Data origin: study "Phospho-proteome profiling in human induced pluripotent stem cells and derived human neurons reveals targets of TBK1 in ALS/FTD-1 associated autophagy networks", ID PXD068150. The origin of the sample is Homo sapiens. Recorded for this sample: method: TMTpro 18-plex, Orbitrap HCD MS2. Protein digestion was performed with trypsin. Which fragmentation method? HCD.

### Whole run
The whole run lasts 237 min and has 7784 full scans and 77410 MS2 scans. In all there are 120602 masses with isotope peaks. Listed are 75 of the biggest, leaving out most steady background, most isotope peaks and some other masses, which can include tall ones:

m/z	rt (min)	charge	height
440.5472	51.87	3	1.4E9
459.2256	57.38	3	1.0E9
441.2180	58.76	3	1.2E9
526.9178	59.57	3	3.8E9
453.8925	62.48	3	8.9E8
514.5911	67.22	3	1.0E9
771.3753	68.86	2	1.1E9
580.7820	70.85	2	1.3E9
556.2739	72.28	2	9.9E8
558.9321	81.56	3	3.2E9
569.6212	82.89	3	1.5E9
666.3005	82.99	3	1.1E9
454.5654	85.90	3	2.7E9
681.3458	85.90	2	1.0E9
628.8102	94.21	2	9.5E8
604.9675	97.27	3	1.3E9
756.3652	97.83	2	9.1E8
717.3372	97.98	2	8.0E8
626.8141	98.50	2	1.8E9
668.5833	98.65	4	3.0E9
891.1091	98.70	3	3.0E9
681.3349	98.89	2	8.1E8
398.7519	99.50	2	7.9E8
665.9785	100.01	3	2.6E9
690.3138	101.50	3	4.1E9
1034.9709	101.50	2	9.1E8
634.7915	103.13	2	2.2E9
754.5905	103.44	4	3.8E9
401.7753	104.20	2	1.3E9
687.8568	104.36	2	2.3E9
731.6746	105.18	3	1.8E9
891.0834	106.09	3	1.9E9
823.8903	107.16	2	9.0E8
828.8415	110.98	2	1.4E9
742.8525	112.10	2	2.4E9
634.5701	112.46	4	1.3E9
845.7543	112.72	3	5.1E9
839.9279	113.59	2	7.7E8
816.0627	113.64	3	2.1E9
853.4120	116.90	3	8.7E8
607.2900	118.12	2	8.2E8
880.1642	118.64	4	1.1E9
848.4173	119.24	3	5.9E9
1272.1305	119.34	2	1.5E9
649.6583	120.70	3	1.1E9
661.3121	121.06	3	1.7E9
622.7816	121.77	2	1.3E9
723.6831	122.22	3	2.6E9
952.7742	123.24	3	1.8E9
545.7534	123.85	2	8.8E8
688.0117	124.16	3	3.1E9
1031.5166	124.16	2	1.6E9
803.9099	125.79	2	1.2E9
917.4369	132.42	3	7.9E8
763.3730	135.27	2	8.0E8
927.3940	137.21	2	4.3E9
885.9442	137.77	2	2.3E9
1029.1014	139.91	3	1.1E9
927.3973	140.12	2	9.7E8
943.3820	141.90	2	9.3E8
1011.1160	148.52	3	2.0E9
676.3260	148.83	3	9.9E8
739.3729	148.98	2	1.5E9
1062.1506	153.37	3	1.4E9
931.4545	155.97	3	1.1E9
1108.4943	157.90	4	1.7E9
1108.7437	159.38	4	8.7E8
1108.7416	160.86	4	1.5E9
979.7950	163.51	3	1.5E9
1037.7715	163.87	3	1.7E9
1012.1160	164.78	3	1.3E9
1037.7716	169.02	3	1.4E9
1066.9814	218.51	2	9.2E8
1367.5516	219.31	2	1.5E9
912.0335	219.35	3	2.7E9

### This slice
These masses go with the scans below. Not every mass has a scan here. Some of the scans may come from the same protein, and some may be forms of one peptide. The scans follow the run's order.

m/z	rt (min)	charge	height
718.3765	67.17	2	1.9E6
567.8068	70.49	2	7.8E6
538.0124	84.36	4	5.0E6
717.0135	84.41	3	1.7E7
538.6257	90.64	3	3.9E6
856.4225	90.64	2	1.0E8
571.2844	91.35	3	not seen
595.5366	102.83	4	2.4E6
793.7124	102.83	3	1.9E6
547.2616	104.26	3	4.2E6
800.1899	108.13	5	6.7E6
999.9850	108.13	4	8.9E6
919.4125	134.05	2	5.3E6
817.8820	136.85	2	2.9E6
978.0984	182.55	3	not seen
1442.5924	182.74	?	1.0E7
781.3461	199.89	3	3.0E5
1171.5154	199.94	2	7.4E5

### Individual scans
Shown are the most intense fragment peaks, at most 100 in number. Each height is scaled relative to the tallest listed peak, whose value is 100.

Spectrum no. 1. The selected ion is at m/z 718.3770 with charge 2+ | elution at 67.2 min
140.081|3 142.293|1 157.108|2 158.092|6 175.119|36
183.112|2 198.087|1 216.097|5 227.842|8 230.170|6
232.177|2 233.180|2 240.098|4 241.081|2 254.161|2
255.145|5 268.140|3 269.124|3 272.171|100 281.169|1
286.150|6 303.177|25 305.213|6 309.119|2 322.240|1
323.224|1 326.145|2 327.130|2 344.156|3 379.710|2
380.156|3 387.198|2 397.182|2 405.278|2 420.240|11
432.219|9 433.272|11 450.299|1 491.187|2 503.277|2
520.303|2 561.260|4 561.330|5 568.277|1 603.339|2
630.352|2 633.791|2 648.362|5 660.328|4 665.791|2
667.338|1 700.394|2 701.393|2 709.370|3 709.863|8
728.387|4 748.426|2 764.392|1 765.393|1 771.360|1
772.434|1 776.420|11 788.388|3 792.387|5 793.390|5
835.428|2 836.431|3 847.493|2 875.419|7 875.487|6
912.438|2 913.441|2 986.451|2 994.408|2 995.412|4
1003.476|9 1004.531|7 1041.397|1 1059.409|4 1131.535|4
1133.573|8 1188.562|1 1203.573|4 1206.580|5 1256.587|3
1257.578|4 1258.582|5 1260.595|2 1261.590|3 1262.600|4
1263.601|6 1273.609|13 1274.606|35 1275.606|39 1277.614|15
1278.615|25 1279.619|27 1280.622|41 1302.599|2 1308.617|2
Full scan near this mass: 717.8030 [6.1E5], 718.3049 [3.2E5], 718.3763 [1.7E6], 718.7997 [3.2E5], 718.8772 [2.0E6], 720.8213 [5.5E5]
Assignments: 175.12 y1 +R | 303.18 y2 +Q | 432.22 y3 +E | 561.26 y4 +E | 660.33 y5 +V | 788.39 y6 +Q | 875.42 y7 +S | 1003.48 y8 +Q | 433.27 b1 +[+304.2071]-Q | 561.33 b2 +Q | 648.36 b3 +S | 776.42 b4 +Q | 875.49 b5 +V | 1004.53 b6 +E | 1133.57 b7 +E | 157.11 y1-18 | 158.09 y1-17 | 286.15 y2-17 | 771.36 y6-17 | 986.45 y8-17 | 630.35 b3-18 | 405.28 a1 | 748.43 a4 | 847.49 a5 | 709.37 precursor-18^2 | 709.86 precursor-17^2 | 326.15 QSQ-18 internal | 344.16 QSQ internal | 305.21 intact tag
Sequences that fit:
1. [+304.2071]-QQSQVEEQR (confidence 99%)

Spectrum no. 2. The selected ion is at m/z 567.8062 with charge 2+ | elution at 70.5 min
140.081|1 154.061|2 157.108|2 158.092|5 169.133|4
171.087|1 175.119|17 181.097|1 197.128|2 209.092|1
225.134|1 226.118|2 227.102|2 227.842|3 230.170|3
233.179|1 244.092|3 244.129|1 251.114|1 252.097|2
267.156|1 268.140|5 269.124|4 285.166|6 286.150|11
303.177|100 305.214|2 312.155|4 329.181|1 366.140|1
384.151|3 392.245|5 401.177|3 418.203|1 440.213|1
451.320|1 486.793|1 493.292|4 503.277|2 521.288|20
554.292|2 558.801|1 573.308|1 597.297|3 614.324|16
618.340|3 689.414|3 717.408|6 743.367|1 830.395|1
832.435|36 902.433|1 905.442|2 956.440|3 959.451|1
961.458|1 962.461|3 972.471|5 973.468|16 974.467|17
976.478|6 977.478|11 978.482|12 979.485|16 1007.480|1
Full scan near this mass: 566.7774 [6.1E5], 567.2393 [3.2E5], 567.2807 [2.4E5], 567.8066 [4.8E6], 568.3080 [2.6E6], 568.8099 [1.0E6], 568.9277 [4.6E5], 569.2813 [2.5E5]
Assignments: 175.12 y1 +R | 303.18 y2 +Q | 418.20 y3 +D | 614.32 y5 +PV | 743.37 y6 +E | 392.25 b1 +[+304.2071]-S | 521.29 b2 +E | 618.34 b3 +P | 717.41 b4 +V | 832.44 b5 +D | 157.11 y1-18 | 158.09 y1-17 | 285.17 y2-18 | 286.15 y2-17 | 401.18 y3-17 | 597.30 y5-17 | 503.28 b2-18 | 493.29 a2 | 689.41 a4 | 558.80 precursor-18^2 | 169.13 PV-28 internal | 197.13 PV internal | 209.09 EP-18 internal | 227.10 EP internal | 244.09 DQ internal | 312.16 PVD internal | 440.21 PVDQ internal | 305.21 intact tag
Sequences that fit:
1. [+304.2071]-SEPVDQR (confidence 99%)

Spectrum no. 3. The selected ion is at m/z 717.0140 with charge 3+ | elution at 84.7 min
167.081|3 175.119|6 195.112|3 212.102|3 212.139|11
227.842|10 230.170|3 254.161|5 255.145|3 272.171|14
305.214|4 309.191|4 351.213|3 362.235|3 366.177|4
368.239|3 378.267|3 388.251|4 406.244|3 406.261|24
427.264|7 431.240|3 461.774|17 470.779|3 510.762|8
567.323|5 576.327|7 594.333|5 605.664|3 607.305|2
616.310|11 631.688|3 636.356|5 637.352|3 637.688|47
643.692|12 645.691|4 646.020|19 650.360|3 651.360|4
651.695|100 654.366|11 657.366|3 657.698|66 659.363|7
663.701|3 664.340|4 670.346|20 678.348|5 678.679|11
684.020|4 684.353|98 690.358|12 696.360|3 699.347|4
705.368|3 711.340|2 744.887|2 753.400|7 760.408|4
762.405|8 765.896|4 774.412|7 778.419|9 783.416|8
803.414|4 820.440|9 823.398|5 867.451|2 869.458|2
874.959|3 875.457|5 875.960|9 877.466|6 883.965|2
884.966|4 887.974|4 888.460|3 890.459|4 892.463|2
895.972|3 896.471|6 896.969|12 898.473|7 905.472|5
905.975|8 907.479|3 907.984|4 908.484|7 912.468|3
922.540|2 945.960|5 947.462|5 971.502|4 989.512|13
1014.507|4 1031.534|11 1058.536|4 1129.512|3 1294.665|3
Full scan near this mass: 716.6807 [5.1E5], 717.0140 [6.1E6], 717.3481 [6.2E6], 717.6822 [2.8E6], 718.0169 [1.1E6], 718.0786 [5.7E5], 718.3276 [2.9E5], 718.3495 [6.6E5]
Assignments: 175.12 y1 +R | 272.17 y2 +P | 654.37 y5 +PER | 1129.51 y9 | 406.26 b1 +[+304.2071]-T | 427.26 b5^2 | 510.76 b6^2 +S[+79.9663] | 616.31 b8^2 +PN | 254.16 y2-18 | 255.15 y2-17 | 636.36 y5-18 | 820.44 y7-98 | 1031.53 y9-98 | 823.40 y14-98^2 | 922.54 b6-98 | 461.77 b6-98^2 | 567.32 b8-98^2 | 607.31 b8-18^2 | 699.35 b10-98^2 | 378.27 a1 | 684.35 precursor-98^3 | 711.34 precursor-17^3 | 351.21 PPR internal | 305.21 intact tag
Sequences that fit:
1. [+304.2071]-TPPPRS[+79.9663]PNPS[+79.9663]PERPR (confidence 99%)

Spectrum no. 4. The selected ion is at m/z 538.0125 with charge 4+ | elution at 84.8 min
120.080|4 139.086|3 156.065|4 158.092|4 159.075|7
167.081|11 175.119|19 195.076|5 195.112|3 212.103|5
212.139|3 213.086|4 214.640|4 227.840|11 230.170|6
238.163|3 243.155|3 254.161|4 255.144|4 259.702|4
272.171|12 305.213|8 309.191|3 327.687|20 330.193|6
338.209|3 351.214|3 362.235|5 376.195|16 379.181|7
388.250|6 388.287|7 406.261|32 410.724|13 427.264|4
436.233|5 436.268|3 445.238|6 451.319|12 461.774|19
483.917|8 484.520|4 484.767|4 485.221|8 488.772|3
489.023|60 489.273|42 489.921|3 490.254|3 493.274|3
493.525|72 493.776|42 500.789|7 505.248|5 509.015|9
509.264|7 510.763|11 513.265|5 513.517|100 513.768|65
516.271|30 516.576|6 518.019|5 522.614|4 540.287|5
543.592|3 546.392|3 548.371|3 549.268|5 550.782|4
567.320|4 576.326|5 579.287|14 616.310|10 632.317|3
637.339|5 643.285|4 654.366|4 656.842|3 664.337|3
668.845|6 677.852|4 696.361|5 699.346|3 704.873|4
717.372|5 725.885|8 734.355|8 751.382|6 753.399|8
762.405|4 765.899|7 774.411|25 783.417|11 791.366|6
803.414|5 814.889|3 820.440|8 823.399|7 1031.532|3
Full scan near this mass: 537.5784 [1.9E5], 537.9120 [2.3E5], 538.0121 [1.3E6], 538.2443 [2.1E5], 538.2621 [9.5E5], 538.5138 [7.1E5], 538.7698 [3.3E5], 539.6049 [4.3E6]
The same neutral mass as scan 3, at another charge and at about the same time. Shared peaks include scan 3's b1, b5^2, b6^2, b8^2, y1, y2 and y5.
Assignments: 175.12 y1 +R | 272.17 y2 +P | 214.64 y3^2 +R | 654.37 y5 +PE | 327.69 y5^2 | 406.26 b1 +[+304.2071]-T | 427.26 b5^2 | 510.76 b6^2 +S[+79.9663] | 616.31 b8^2 +PN | 158.09 y1-17 | 254.16 y2-18 | 255.14 y2-17 | 540.29 y4-17 | 637.34 y5-17 | 820.44 y7-98 | 410.72 y7-98^2 | 1031.53 y9-98 | 516.27 y9-98^2 | 823.40 y14-98^2 | 461.77 b6-98^2 | 567.32 b8-98^2 | 699.35 b10-98^2 | 513.52 precursor-98^4 | 351.21 PPR internal | 305.21 intact tag | 513.77 precursor-98^4 iso1
Sequences that fit:
1. [+304.2071]-TPPPRS[+79.9663]PNPS[+79.9663]PERPR (confidence 99%)

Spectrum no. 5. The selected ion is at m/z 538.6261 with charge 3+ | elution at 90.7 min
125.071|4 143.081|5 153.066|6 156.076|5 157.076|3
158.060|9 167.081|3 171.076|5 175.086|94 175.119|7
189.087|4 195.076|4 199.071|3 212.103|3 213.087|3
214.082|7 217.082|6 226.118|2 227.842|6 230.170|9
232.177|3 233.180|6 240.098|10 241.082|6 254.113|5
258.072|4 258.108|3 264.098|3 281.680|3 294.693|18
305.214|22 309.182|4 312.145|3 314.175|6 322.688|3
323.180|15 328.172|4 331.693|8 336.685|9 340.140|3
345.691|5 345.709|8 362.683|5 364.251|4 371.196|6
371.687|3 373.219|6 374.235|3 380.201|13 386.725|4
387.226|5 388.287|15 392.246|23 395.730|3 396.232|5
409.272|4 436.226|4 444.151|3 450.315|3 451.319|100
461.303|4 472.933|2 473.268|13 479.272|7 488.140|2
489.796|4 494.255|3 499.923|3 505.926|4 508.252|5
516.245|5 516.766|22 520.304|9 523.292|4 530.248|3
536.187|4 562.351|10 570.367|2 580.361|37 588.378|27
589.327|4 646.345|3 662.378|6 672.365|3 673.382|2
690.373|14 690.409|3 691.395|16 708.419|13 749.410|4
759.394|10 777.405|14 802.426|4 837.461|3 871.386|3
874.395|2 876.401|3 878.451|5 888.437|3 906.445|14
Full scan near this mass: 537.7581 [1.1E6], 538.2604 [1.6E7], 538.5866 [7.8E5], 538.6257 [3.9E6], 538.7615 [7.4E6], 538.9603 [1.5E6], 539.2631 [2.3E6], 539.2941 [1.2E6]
Assignments: 451.32 y1 +K[+304.2071] | 580.36 y2 +E | 708.42 y3 +Q | 837.46 y4 +E | 392.25 b1 +[+304.2071]-S | 520.30 b2 +Q | 589.33 b3 +S[-18.0106] | 690.37 b4 +T | 777.41 b5 +S | 906.45 b6 +E | 562.35 y2-18 | 281.68 y2-18^2 | 690.41 y3-18 | 691.40 y3-17 | 345.71 y3-18^2 | 672.37 b4-18 | 759.39 b5-18 | 888.44 b6-18 | 364.25 a1 | 662.38 a4 | 749.41 a5 | 878.45 a6 | 240.10 S[-18.0106]TS-18 internal | 258.11 S[-18.0106]TS internal | 305.21 intact tag
Sequences that fit:
1. [+304.2071]-SQS[-18.0106]TSEQEK[+304.2071] (confidence 70%)
2. [+304.2071]-SQST[-18.0106]SEQEK[+304.2071] (confidence 20%)
Localization is not certain.

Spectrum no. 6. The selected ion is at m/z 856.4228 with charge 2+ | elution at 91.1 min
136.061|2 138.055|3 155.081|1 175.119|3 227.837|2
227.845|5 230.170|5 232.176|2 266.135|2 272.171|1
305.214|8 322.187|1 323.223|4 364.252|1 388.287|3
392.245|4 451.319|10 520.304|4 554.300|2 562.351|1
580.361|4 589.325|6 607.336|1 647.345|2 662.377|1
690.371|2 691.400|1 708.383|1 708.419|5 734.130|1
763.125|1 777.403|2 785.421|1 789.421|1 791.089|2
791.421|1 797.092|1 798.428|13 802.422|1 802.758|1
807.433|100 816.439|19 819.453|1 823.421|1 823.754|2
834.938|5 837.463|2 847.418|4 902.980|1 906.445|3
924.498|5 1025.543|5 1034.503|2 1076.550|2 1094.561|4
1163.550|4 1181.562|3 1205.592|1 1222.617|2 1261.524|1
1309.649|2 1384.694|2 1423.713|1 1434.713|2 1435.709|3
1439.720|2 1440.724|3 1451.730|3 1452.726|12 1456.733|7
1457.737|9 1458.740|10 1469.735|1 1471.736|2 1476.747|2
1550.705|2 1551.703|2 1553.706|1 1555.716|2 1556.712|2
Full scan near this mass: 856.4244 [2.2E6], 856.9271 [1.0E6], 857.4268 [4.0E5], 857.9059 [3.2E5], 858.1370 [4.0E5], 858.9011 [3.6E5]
Assignments: 451.32 y1 +K[+304.2071] | 580.36 y2 +E | 708.42 y3 +Q | 837.46 y4 +E | 924.50 y5 +S | 1025.54 y6 +T | 392.25 b1 +[+304.2071]-S | 520.30 b2 +Q | 1261.52 b8 | 562.35 y2-18 | 691.40 y3-17 | 819.45 y4-18 | 1094.56 y7-98 | 1222.62 y8-98 | 589.33 b3-98 | 690.37 b4-98 | 777.40 b5-98 | 906.45 b6-98 | 1034.50 b7-98 | 1163.55 b8-98 | 364.25 a1 | 807.43 precursor-98^2 | 847.42 precursor-18^2 | 305.21 intact tag
Sequences that fit:
1. [+304.2071]-SQS[+79.9663]TSEQEK[+304.2071] (confidence 55%)
2. [+304.2071]-SQSTS[+79.9663]EQEK[+304.2071] (confidence 30%)
3. [+304.2071]-SQST[+79.9663]SEQEK[+304.2071] (confidence 15%)
Localization is not certain.

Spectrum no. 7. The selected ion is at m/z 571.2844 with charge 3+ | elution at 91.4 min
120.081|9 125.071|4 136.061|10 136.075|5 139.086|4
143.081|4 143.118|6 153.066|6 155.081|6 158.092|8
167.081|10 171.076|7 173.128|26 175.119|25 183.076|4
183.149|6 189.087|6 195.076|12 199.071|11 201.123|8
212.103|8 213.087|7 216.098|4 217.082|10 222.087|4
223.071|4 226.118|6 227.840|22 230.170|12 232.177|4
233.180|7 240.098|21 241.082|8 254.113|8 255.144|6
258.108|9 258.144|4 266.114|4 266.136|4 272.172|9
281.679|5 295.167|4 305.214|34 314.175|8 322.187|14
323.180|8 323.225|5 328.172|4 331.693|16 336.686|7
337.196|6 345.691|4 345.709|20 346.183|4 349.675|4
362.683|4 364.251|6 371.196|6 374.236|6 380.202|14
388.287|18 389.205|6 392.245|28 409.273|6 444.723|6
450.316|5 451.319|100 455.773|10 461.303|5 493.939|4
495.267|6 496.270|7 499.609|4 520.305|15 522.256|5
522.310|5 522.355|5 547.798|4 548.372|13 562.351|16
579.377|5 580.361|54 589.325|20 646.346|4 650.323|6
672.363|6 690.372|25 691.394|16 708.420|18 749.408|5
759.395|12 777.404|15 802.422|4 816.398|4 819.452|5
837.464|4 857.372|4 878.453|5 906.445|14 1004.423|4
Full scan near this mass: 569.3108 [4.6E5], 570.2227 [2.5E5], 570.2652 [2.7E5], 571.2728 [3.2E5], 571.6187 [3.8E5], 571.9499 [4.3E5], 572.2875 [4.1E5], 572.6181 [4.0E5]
Assignments: 451.32 y1 +K[+304.2071] | 580.36 y2 +E | 708.42 y3 +Q | 837.46 y4 +E | 392.25 b1 +[+304.2071]-S | 520.31 b2 +Q | 1004.42 b6 | 562.35 y2-18 | 281.68 y2-18^2 | 691.39 y3-17 | 345.71 y3-18^2 | 819.45 y4-18 | 589.33 b3-98 | 690.37 b4-98 | 777.40 b5-98 | 857.37 b5-18 | 906.45 b6-98 | 364.25 a1 | 305.21 intact tag
Sequences that fit:
1. [+304.2071]-SQS[+79.9663]TSEQEK[+304.2071] (confidence 95%)

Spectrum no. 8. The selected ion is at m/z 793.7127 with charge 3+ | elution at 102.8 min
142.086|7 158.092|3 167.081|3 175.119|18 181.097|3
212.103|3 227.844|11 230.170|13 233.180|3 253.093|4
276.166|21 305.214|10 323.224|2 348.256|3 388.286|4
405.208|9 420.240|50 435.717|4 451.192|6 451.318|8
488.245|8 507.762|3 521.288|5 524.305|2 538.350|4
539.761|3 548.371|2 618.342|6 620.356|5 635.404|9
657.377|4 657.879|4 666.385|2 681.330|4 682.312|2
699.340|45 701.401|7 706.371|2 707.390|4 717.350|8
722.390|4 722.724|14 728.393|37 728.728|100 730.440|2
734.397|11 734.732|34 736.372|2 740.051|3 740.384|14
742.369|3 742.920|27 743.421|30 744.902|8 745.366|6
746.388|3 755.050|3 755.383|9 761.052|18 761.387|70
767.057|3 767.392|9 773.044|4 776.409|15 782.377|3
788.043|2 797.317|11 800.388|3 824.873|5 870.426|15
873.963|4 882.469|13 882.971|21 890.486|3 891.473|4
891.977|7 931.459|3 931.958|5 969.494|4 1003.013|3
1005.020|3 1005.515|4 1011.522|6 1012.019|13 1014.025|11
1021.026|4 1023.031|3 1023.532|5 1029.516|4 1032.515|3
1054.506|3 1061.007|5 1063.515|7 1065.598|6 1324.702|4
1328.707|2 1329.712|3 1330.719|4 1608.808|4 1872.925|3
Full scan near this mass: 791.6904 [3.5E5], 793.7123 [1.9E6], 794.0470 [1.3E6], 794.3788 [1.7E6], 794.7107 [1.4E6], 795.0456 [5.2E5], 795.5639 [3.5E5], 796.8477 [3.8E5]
Assignments: 175.12 y1 +R | 276.17 y2 +T | 405.21 y3 +E | 797.32 y6 +PNT[+79.9663] | 420.24 b1 +[+304.2071]-D | 618.34 b3 +PT | 870.43 b5 +HD | 435.72 b5^2 | 969.49 b6 +V | 701.40 b7^2 +K[+304.2071] | 158.09 y1-17 | 488.25 y4-98 | 699.34 y6-98 | 706.37 y9-98^2 | 931.46 y13-98^2 | 742.92 b8-98^2 | 761.05 precursor-98^3 | 788.04 precursor-17^3 | 451.19 PTHD internal | 305.21 intact tag | 743.42 b8-98^2 iso1 | 931.96 y13-98^2 iso1
Sequences that fit:
1. [+304.2071]-DPTHDVK[+304.2071]T[+79.9663]PNT[+79.9663]ETR (confidence 98%)

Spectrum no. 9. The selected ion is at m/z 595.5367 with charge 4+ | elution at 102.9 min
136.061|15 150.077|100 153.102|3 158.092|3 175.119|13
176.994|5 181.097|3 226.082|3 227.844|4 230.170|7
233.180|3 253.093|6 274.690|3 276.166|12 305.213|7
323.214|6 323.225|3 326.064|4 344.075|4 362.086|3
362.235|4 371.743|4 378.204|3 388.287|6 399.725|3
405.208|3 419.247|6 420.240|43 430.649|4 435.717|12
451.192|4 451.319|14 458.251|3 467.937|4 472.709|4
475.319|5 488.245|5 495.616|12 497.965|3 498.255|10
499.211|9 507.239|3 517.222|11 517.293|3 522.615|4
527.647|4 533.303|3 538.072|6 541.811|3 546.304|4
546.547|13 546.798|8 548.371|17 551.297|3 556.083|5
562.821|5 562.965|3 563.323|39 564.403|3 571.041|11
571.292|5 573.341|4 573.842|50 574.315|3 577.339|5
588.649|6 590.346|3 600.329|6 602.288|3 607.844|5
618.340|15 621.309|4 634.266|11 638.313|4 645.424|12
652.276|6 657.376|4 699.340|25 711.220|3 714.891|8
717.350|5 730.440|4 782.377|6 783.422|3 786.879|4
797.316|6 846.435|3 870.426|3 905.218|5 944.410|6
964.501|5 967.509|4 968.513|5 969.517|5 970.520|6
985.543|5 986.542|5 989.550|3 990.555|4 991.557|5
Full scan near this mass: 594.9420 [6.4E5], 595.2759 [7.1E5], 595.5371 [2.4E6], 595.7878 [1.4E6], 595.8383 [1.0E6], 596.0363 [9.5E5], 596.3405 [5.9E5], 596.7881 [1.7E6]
Same neutral mass as scan 8, in a different charge state and at about the same time. Shared peaks include that scan's b1, b3, b5, b5^2, y1, y2, y3 and y6.
Assignments: 175.12 y1 +R | 276.17 y2 +T | 405.21 y3 +E | 797.32 y6 +PNT[+79.9663] | 420.24 b1 +[+304.2071]-D | 517.29 b2 +P | 618.34 b3 +T | 378.20 b4^2 +H | 870.43 b5 +D | 435.72 b5^2 | 467.94 b7^3 +VK[+304.2071] | 158.09 y1-17 | 488.25 y4-98 | 602.29 y5-98 | 699.34 y6-98 | 600.33 b3-18 | 590.35 a3 | 571.04 precursor-98^4 | 451.19 PTHD internal | 305.21 intact tag | 571.29 precursor-98^4 iso1
Sequences that fit:
1. [+304.2071]-DPTHDVK[+304.2071]T[+79.9663]PNT[+79.9663]ETR (confidence 98%)

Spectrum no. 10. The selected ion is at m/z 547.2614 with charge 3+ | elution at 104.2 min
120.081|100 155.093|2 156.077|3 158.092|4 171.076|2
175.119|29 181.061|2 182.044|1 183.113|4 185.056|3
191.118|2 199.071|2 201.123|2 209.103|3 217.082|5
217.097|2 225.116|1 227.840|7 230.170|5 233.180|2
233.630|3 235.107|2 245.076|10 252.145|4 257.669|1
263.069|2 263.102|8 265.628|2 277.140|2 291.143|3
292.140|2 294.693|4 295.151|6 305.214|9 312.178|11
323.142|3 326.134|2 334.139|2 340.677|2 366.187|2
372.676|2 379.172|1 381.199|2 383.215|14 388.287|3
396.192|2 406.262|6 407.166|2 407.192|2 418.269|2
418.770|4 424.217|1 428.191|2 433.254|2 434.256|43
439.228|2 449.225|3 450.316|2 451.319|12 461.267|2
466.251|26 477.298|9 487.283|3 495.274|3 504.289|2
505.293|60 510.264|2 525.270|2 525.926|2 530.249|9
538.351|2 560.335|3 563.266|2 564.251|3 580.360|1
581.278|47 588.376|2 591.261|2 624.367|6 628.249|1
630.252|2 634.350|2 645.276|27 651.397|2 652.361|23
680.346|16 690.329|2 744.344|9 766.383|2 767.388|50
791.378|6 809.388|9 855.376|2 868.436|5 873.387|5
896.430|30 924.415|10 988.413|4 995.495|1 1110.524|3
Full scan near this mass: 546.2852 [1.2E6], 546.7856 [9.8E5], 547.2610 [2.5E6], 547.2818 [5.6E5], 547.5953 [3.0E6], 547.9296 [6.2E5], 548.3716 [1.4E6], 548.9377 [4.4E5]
Assignments: 175.12 y1 +R | 312.18 y2 +H | 383.22 y3 +A | 530.25 y4 +M[+15.9949] | 265.63 y4^2 | 645.28 y5 +D | 323.14 y5^2 | 744.34 y6 +V | 372.68 y6^2 | 873.39 y7 +E | 988.41 y8 +D | 434.26 b1 +[+304.2071]-E | 505.29 b2 +A | 652.36 b3 +F | 767.39 b4 +D | 896.43 b5 +E | 995.50 b6 +V | 1110.52 b7 +D | 158.09 y1-17 | 295.15 y2-17 | 366.19 y3-17 | 466.25 y4-64 | 233.63 y4-64^2 | 581.28 y5-64 | 628.25 y5-17 | 291.14 y5-64^2 | 680.35 y6-64 | 340.68 y6-64^2 | 809.39 y7-64 | 855.38 y7-18 | 428.19 y7-18^2 | 924.42 y8-64 | 487.28 b2-18 | 634.35 b3-18 | 406.26 a1 | 477.30 a2 | 624.37 a3 | 868.44 a5 | 525.93 precursor-64^3 | 209.10 AH internal | 217.08 DE-28 internal | 235.11 FD-28 internal | 245.08 DE internal | 263.07 DM[+15.9949] internal | 263.10 FD internal | 334.14 AFD internal | 120.08 imm(F) | 305.21 intact tag
Sequences that fit:
1. [+304.2071]-EAFDEVDM[+15.9949]AHR (confidence 99%)

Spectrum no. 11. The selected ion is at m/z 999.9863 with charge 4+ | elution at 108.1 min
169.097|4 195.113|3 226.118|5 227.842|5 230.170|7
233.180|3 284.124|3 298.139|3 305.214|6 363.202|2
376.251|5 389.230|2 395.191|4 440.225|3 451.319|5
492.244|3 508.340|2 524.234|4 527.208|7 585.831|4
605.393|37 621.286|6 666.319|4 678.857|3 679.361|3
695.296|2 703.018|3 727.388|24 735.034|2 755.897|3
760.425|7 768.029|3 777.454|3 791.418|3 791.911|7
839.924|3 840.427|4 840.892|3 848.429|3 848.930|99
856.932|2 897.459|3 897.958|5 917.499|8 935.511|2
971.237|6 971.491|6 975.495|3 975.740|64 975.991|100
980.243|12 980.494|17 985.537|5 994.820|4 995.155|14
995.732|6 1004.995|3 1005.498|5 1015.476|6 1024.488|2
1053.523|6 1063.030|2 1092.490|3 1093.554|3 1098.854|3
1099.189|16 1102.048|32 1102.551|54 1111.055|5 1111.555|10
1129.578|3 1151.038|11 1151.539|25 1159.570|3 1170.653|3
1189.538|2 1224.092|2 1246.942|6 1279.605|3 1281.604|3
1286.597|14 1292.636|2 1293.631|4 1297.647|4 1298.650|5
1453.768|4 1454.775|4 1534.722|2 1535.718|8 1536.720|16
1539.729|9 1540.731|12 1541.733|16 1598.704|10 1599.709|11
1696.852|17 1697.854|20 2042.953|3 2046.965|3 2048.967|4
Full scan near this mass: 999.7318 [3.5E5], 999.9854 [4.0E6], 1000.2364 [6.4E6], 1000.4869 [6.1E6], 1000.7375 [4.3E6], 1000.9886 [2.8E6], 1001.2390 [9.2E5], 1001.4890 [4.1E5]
Assignments: 451.32 y1 +K[+304.2071] | 508.34 y2 +G | 605.39 y3 +P | 1015.48 y7 | 840.89 y13^2 | 1151.04 y19^2 | 376.25 b1 +[+304.2071]-A | 777.45 b5 | 389.23 b5^2 | 1170.65 b9 | 585.83 b9^2 | 1453.77 b12 +PAD | 727.39 b12^2 | 755.90 b13^2 +G | 791.42 b14^2 +A | 1696.85 b15 +D | 848.93 b15^2 | 897.46 b16^2 +P | 994.82 b27^3 | 917.50 y7-98 | 1129.58 y9-98 | 678.86 y11-98^2 | 791.91 y13-98^2 | 1005.00 y17-98^2 | 1053.52 y18-98^2 | 1102.05 y19-98^2 | 1159.57 y20-98^2 | 760.43 b5-17 | 985.54 b7-17 | 839.92 b15-18^2 | 975.50 precursor-98^4 | 995.73 precursor-17^4 | 284.12 PAD internal | 298.14 PAE internal | 363.20 PPPA internal | 395.19 PPAE internal | 440.23 ARPD internal | 492.24 PPPAE internal | 524.23 PPAEE internal | 527.21 PADGAD internal | 621.29 PPPAEE internal | 666.32 PEARPD internal | 305.21 intact tag | 679.36 y11-98^2 iso1 | 840.43 b15-18^2 iso1 | 897.96 b16^2 iso1 | 1005.50 y17-98^2 iso1 | 1102.55 y19-98^2 iso1 | 1151.54 y19^2 iso1 | 1454.78 b12 iso1 | 1697.85 b15 iso1
Sequences that fit:
1. [+304.2071]-ASASRPQPAPADGADPPPAEEPEARPDGEGS[+79.9663]PGK[+304.2071] (confidence 90%)

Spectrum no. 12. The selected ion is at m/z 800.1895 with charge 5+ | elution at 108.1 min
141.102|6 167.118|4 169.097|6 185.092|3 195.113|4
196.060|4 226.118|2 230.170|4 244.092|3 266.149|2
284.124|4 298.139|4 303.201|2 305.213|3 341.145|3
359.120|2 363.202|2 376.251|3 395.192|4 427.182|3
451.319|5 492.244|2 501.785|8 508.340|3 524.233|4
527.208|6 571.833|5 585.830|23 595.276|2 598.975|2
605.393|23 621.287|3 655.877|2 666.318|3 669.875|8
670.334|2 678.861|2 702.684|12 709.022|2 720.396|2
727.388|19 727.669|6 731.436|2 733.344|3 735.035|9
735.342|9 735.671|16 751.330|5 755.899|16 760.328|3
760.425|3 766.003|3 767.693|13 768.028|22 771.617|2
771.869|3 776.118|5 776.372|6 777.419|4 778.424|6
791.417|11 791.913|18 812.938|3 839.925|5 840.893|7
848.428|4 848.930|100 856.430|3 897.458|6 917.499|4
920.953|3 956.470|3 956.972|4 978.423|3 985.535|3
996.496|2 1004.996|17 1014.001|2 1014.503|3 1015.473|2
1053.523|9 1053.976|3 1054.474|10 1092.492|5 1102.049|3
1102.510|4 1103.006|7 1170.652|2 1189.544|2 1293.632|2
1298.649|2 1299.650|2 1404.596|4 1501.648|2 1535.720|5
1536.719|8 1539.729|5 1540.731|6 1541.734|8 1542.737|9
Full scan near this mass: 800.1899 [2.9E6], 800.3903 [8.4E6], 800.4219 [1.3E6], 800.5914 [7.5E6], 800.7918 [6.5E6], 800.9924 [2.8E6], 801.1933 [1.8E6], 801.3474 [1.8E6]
The same neutral mass as scan 11, at another charge and at about the same time. Recurring here: scan 11's b14^2, b15^2, b16^2, y1, y2, y3, y7 and y13^2.
Assignments: 451.32 y1 +K[+304.2071] | 508.34 y2 +G | 605.39 y3 +P | 303.20 y3^2 | 1015.47 y7 | 840.89 y13^2 | 1053.98 y17^2 | 1102.51 y18^2 +P | 735.34 y18^3 | 767.69 y19^3 +P | 376.25 b1 +[+304.2071]-A | 501.79 b7^2 | 1170.65 b9 +PA | 585.83 b9^2 | 669.88 b11^2 +PA | 727.39 b12^2 +D | 755.90 b13^2 +G | 791.42 b14^2 +A | 848.93 b15^2 +D | 897.46 b16^2 +P | 956.47 b26^3 | 731.44 y5-98 | 917.50 y7-98 | 678.86 y11-98^2 | 791.91 y13-98^2 | 856.43 y14-98^2 | 920.95 y15-98^2 | 1005.00 y17-98^2 | 1053.52 y18-98^2 | 1102.05 y19-98^2 | 760.43 b5-17 | 985.54 b7-17 | 839.93 b15-18^2 | 141.10 PA-28 internal | 167.12 PP-28 internal | 169.10 PA internal | 195.11 PP internal | 226.12 PQ internal | 244.09 ADG internal | 266.15 PAP internal | 284.12 PAD internal | 298.14 PAE internal | 341.15 PADG internal | 359.12 DGAD internal | 363.20 PPPA internal | 395.19 PPAE internal | 427.18 PAEE internal | 492.24 PPPAE internal | 524.23 PPAEE internal | 527.21 PADGAD internal | 621.29 PPPAEE internal | 666.32 PEARPD internal | 305.21 intact tag | 735.67 y18^3 iso1 | 768.03 y19^3 iso1 | 1103.01 y18^2 iso1
Sequences that fit:
1. [+304.2071]-ASASRPQPAPADGADPPPAEEPEARPDGEGS[+79.9663]PGK[+304.2071] (confidence 99%)

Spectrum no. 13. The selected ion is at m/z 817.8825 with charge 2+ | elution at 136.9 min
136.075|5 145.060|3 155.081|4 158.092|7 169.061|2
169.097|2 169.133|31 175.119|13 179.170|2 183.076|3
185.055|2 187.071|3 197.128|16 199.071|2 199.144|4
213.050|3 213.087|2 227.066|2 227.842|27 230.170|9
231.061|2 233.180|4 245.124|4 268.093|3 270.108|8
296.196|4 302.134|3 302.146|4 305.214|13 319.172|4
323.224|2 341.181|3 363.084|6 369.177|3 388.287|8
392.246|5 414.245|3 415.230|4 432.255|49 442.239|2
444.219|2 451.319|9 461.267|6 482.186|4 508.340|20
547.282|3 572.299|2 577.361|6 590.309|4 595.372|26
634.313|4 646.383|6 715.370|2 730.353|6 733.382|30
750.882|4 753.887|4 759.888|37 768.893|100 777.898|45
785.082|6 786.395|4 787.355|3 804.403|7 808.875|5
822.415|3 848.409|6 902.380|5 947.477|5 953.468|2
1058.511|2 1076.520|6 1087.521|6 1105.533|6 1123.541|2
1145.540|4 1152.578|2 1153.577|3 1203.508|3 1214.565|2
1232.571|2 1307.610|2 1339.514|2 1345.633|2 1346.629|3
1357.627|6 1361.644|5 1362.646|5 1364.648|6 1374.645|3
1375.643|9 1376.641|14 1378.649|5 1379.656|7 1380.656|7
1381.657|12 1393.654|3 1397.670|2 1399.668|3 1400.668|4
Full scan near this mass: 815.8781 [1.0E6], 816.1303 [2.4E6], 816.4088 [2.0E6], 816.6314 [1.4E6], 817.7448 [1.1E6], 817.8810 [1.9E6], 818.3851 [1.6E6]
Assignments: 175.12 y1 +R | 319.17 y3 +GS | 432.26 y4 +L | 547.28 y5 +D | 634.31 y6 +S | 733.38 y7 +V | 848.41 y8 +D | 947.48 y9 +V | 1076.52 y10 +E | 392.25 b1 +[+304.2071]-S | 787.36 b4 +S[+79.9663]EV | 902.38 b5 +D | 1203.51 b8 +VSD | 158.09 y1-17 | 245.12 y2-17 | 302.15 y3-17 | 414.25 y4-18 | 415.23 y4-17 | 715.37 y7-18 | 1058.51 y10-18 | 1145.54 y11-98 | 461.27 b2-98 | 590.31 b3-98 | 804.40 b5-98 | 1105.53 b8-98 | 768.89 precursor-98^2 | 808.88 precursor-18^2 | 302.13 DVS internal | 305.21 intact tag
Sequences that fit:
1. [+304.2071]-SS[+79.9663]EVDVSDLGSR (confidence 99%)

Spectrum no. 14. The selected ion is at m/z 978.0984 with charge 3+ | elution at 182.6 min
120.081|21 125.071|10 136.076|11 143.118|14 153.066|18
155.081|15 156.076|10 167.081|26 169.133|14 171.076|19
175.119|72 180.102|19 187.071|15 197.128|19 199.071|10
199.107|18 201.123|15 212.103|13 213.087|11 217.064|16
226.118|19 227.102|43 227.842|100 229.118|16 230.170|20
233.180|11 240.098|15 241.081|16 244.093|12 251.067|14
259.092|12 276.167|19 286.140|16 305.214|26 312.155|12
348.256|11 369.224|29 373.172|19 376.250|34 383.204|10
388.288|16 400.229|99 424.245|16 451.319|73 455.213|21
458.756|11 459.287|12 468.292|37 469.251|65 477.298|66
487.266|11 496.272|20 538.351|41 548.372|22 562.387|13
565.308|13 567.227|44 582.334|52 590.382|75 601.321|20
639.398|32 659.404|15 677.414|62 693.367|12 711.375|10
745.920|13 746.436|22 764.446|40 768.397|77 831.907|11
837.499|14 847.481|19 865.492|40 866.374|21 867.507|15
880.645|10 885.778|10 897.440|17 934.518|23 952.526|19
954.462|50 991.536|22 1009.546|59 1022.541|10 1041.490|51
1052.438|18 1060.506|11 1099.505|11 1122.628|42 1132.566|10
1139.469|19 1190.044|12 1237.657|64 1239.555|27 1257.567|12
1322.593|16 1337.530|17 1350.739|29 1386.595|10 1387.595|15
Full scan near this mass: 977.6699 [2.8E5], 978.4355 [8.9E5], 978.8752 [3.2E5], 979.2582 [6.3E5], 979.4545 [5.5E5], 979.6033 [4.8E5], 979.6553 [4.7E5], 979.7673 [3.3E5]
Assignments: 175.12 y1 +R | 400.23 y3 +PQ | 567.23 y4 +S[+79.9663] | 866.37 y7 +GEI | 1052.44 y9 +GE | 1139.47 y10 +S | 376.25 b1 +[+304.2071]-A | 477.30 b2 +T | 590.38 b3 +L | 677.41 b4 +S | 764.45 b5 +S | 865.49 b6 +T | 952.53 b7 +S | 1009.55 b8 +G | 1122.63 b9 +L | 1237.66 b10 +D | 1350.74 b11 +L | 383.20 y3-17 | 469.25 y4-98 | 582.33 y5-98 | 711.38 y6-98 | 768.40 y7-98 | 897.44 y8-98 | 954.46 y9-98 | 1041.49 y10-98 | 1337.53 y12-98 | 459.29 b2-18 | 659.40 b4-18 | 746.44 b5-18 | 847.48 b6-18 | 934.52 b7-18 | 991.54 b8-18 | 348.26 a1 | 562.39 a3 | 837.50 a6 | 187.07 GE internal | 201.12 LS internal | 226.12 PQ internal | 229.12 LD internal | 244.09 GEG internal | 286.14 GLD internal | 373.17 SGLD internal | 305.21 intact tag
Sequences that fit:
1. [+304.2071]-ATLSSTSGLDLM[+15.9949]S[+79.9663]ESGEGEIS[+79.9663]PQR (confidence 98%)

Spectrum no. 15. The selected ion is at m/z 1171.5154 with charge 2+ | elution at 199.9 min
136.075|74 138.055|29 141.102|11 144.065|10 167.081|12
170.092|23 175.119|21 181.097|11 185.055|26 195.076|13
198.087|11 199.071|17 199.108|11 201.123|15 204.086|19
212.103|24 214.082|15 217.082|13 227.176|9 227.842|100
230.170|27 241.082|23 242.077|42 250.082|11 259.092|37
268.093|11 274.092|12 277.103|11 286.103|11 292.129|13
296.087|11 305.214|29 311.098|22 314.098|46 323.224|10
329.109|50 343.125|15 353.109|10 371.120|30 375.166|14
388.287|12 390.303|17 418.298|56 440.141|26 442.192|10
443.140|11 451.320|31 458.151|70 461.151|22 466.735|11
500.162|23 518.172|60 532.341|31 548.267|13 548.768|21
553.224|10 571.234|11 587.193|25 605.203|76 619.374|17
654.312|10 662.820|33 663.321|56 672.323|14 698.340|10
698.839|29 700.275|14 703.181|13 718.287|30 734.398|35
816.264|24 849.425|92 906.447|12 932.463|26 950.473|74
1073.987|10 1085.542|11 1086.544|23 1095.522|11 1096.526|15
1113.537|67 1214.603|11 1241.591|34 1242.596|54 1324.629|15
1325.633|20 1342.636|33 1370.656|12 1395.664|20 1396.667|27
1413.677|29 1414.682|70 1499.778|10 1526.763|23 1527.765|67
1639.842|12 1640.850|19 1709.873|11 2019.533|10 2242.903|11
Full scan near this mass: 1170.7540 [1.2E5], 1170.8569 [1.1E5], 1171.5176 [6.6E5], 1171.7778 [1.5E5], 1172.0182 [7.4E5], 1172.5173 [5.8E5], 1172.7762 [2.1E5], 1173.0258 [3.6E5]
Assignments: 277.10 y2 +EE | 703.18 y6 | 816.26 y7 +L | 418.30 b1 +[+304.2071]-L | 532.34 b2 +N | 619.37 b3 +S | 734.40 b4 +D | 849.43 b5 +D | 950.47 b6 +T | 1113.54 b7 +Y | 1241.59 b8 +Q | 1342.64 b9 +T | 1413.68 b10 +A | 1526.76 b11 +L | 1639.84 b12 +L | 259.09 y2-18 | 461.15 y4-98 | 518.17 y5-98 | 605.20 y6-98 | 718.29 y7-98 | 932.46 b6-18 | 1095.52 b7-18 | 1324.63 b9-18 | 1395.66 b10-18 | 390.30 a1 | 1085.54 a7 | 136.08 imm(Y) | 305.21 intact tag | 1325.63 b9-18 iso1 | 1396.67 b10-18 iso1 | 1640.85 b12 iso1
Sequences that fit:
1. [+304.2071]-LNSDDTYQTALLSGS[+79.9663]DEE (confidence 98%)

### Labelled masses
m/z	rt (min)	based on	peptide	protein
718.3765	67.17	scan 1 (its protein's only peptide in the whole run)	[+304.2071]-QQSQVEEQR	GCC1 (rests on one peptide)
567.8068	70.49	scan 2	[+304.2071]-SEPVDQR	CKAP2
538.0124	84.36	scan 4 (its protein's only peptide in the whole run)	[+304.2071]-TPPPRS[+79.9663]PNPS[+79.9663]PERPR	CEP89 (rests on one peptide)
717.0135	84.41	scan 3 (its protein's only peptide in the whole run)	[+304.2071]-TPPPRS[+79.9663]PNPS[+79.9663]PERPR	CEP89 (rests on one peptide)
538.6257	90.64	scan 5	[+304.2071]-SQS[-18.0106]TSEQEK[+304.2071] (site uncertain)	BCR
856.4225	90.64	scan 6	[+304.2071]-SQS[+79.9663]TSEQEK[+304.2071] (site uncertain)	BCR
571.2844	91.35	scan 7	[+304.2071]-SQS[+79.9663]TSEQEK[+304.2071]	BCR
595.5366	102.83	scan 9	[+304.2071]-DPTHDVK[+304.2071]T[+79.9663]PNT[+79.9663]ETR	CKAP2
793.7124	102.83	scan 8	[+304.2071]-DPTHDVK[+304.2071]T[+79.9663]PNT[+79.9663]ETR	CKAP2
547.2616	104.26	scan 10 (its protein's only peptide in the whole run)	[+304.2071]-EAFDEVDM[+15.9949]AHR	ADPRS (rests on one peptide)
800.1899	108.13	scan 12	[+304.2071]-ASASRPQPAPADGADPPPAEEPEARPDGEGS[+79.9663]PGK[+304.2071]	BCR
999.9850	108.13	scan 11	[+304.2071]-ASASRPQPAPADGADPPPAEEPEARPDGEGS[+79.9663]PGK[+304.2071]	BCR
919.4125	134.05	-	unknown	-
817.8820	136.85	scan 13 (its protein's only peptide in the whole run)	[+304.2071]-SS[+79.9663]EVDVSDLGSR	SIGIRR (rests on one peptide)
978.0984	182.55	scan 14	[+304.2071]-ATLSSTSGLDLM[+15.9949]S[+79.9663]ESGEGEIS[+79.9663]PQR	LMO7
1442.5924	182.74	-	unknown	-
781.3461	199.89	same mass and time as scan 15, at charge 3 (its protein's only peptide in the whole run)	[+304.2071]-LNSDDTYQTALLSGS[+79.9663]DEE	TMEM45B (rests on one peptide)
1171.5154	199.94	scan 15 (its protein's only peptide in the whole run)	[+304.2071]-LNSDDTYQTALLSGS[+79.9663]DEE	TMEM45B (rests on one peptide)

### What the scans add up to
- Scans 2, 8 and 9: 2 peptides of Cytoskeleton-associated protein 2 (CKAP2, Q8WWK9). These scans cover residues 338-344 and 572-585 of its 683 residues.
- Scans 5, 6, 7, 11 and 12: 2 peptides of Breakpoint cluster region protein (BCR, P11274). These scans cover residues 92-125 and 299-307 of its 1271 residues.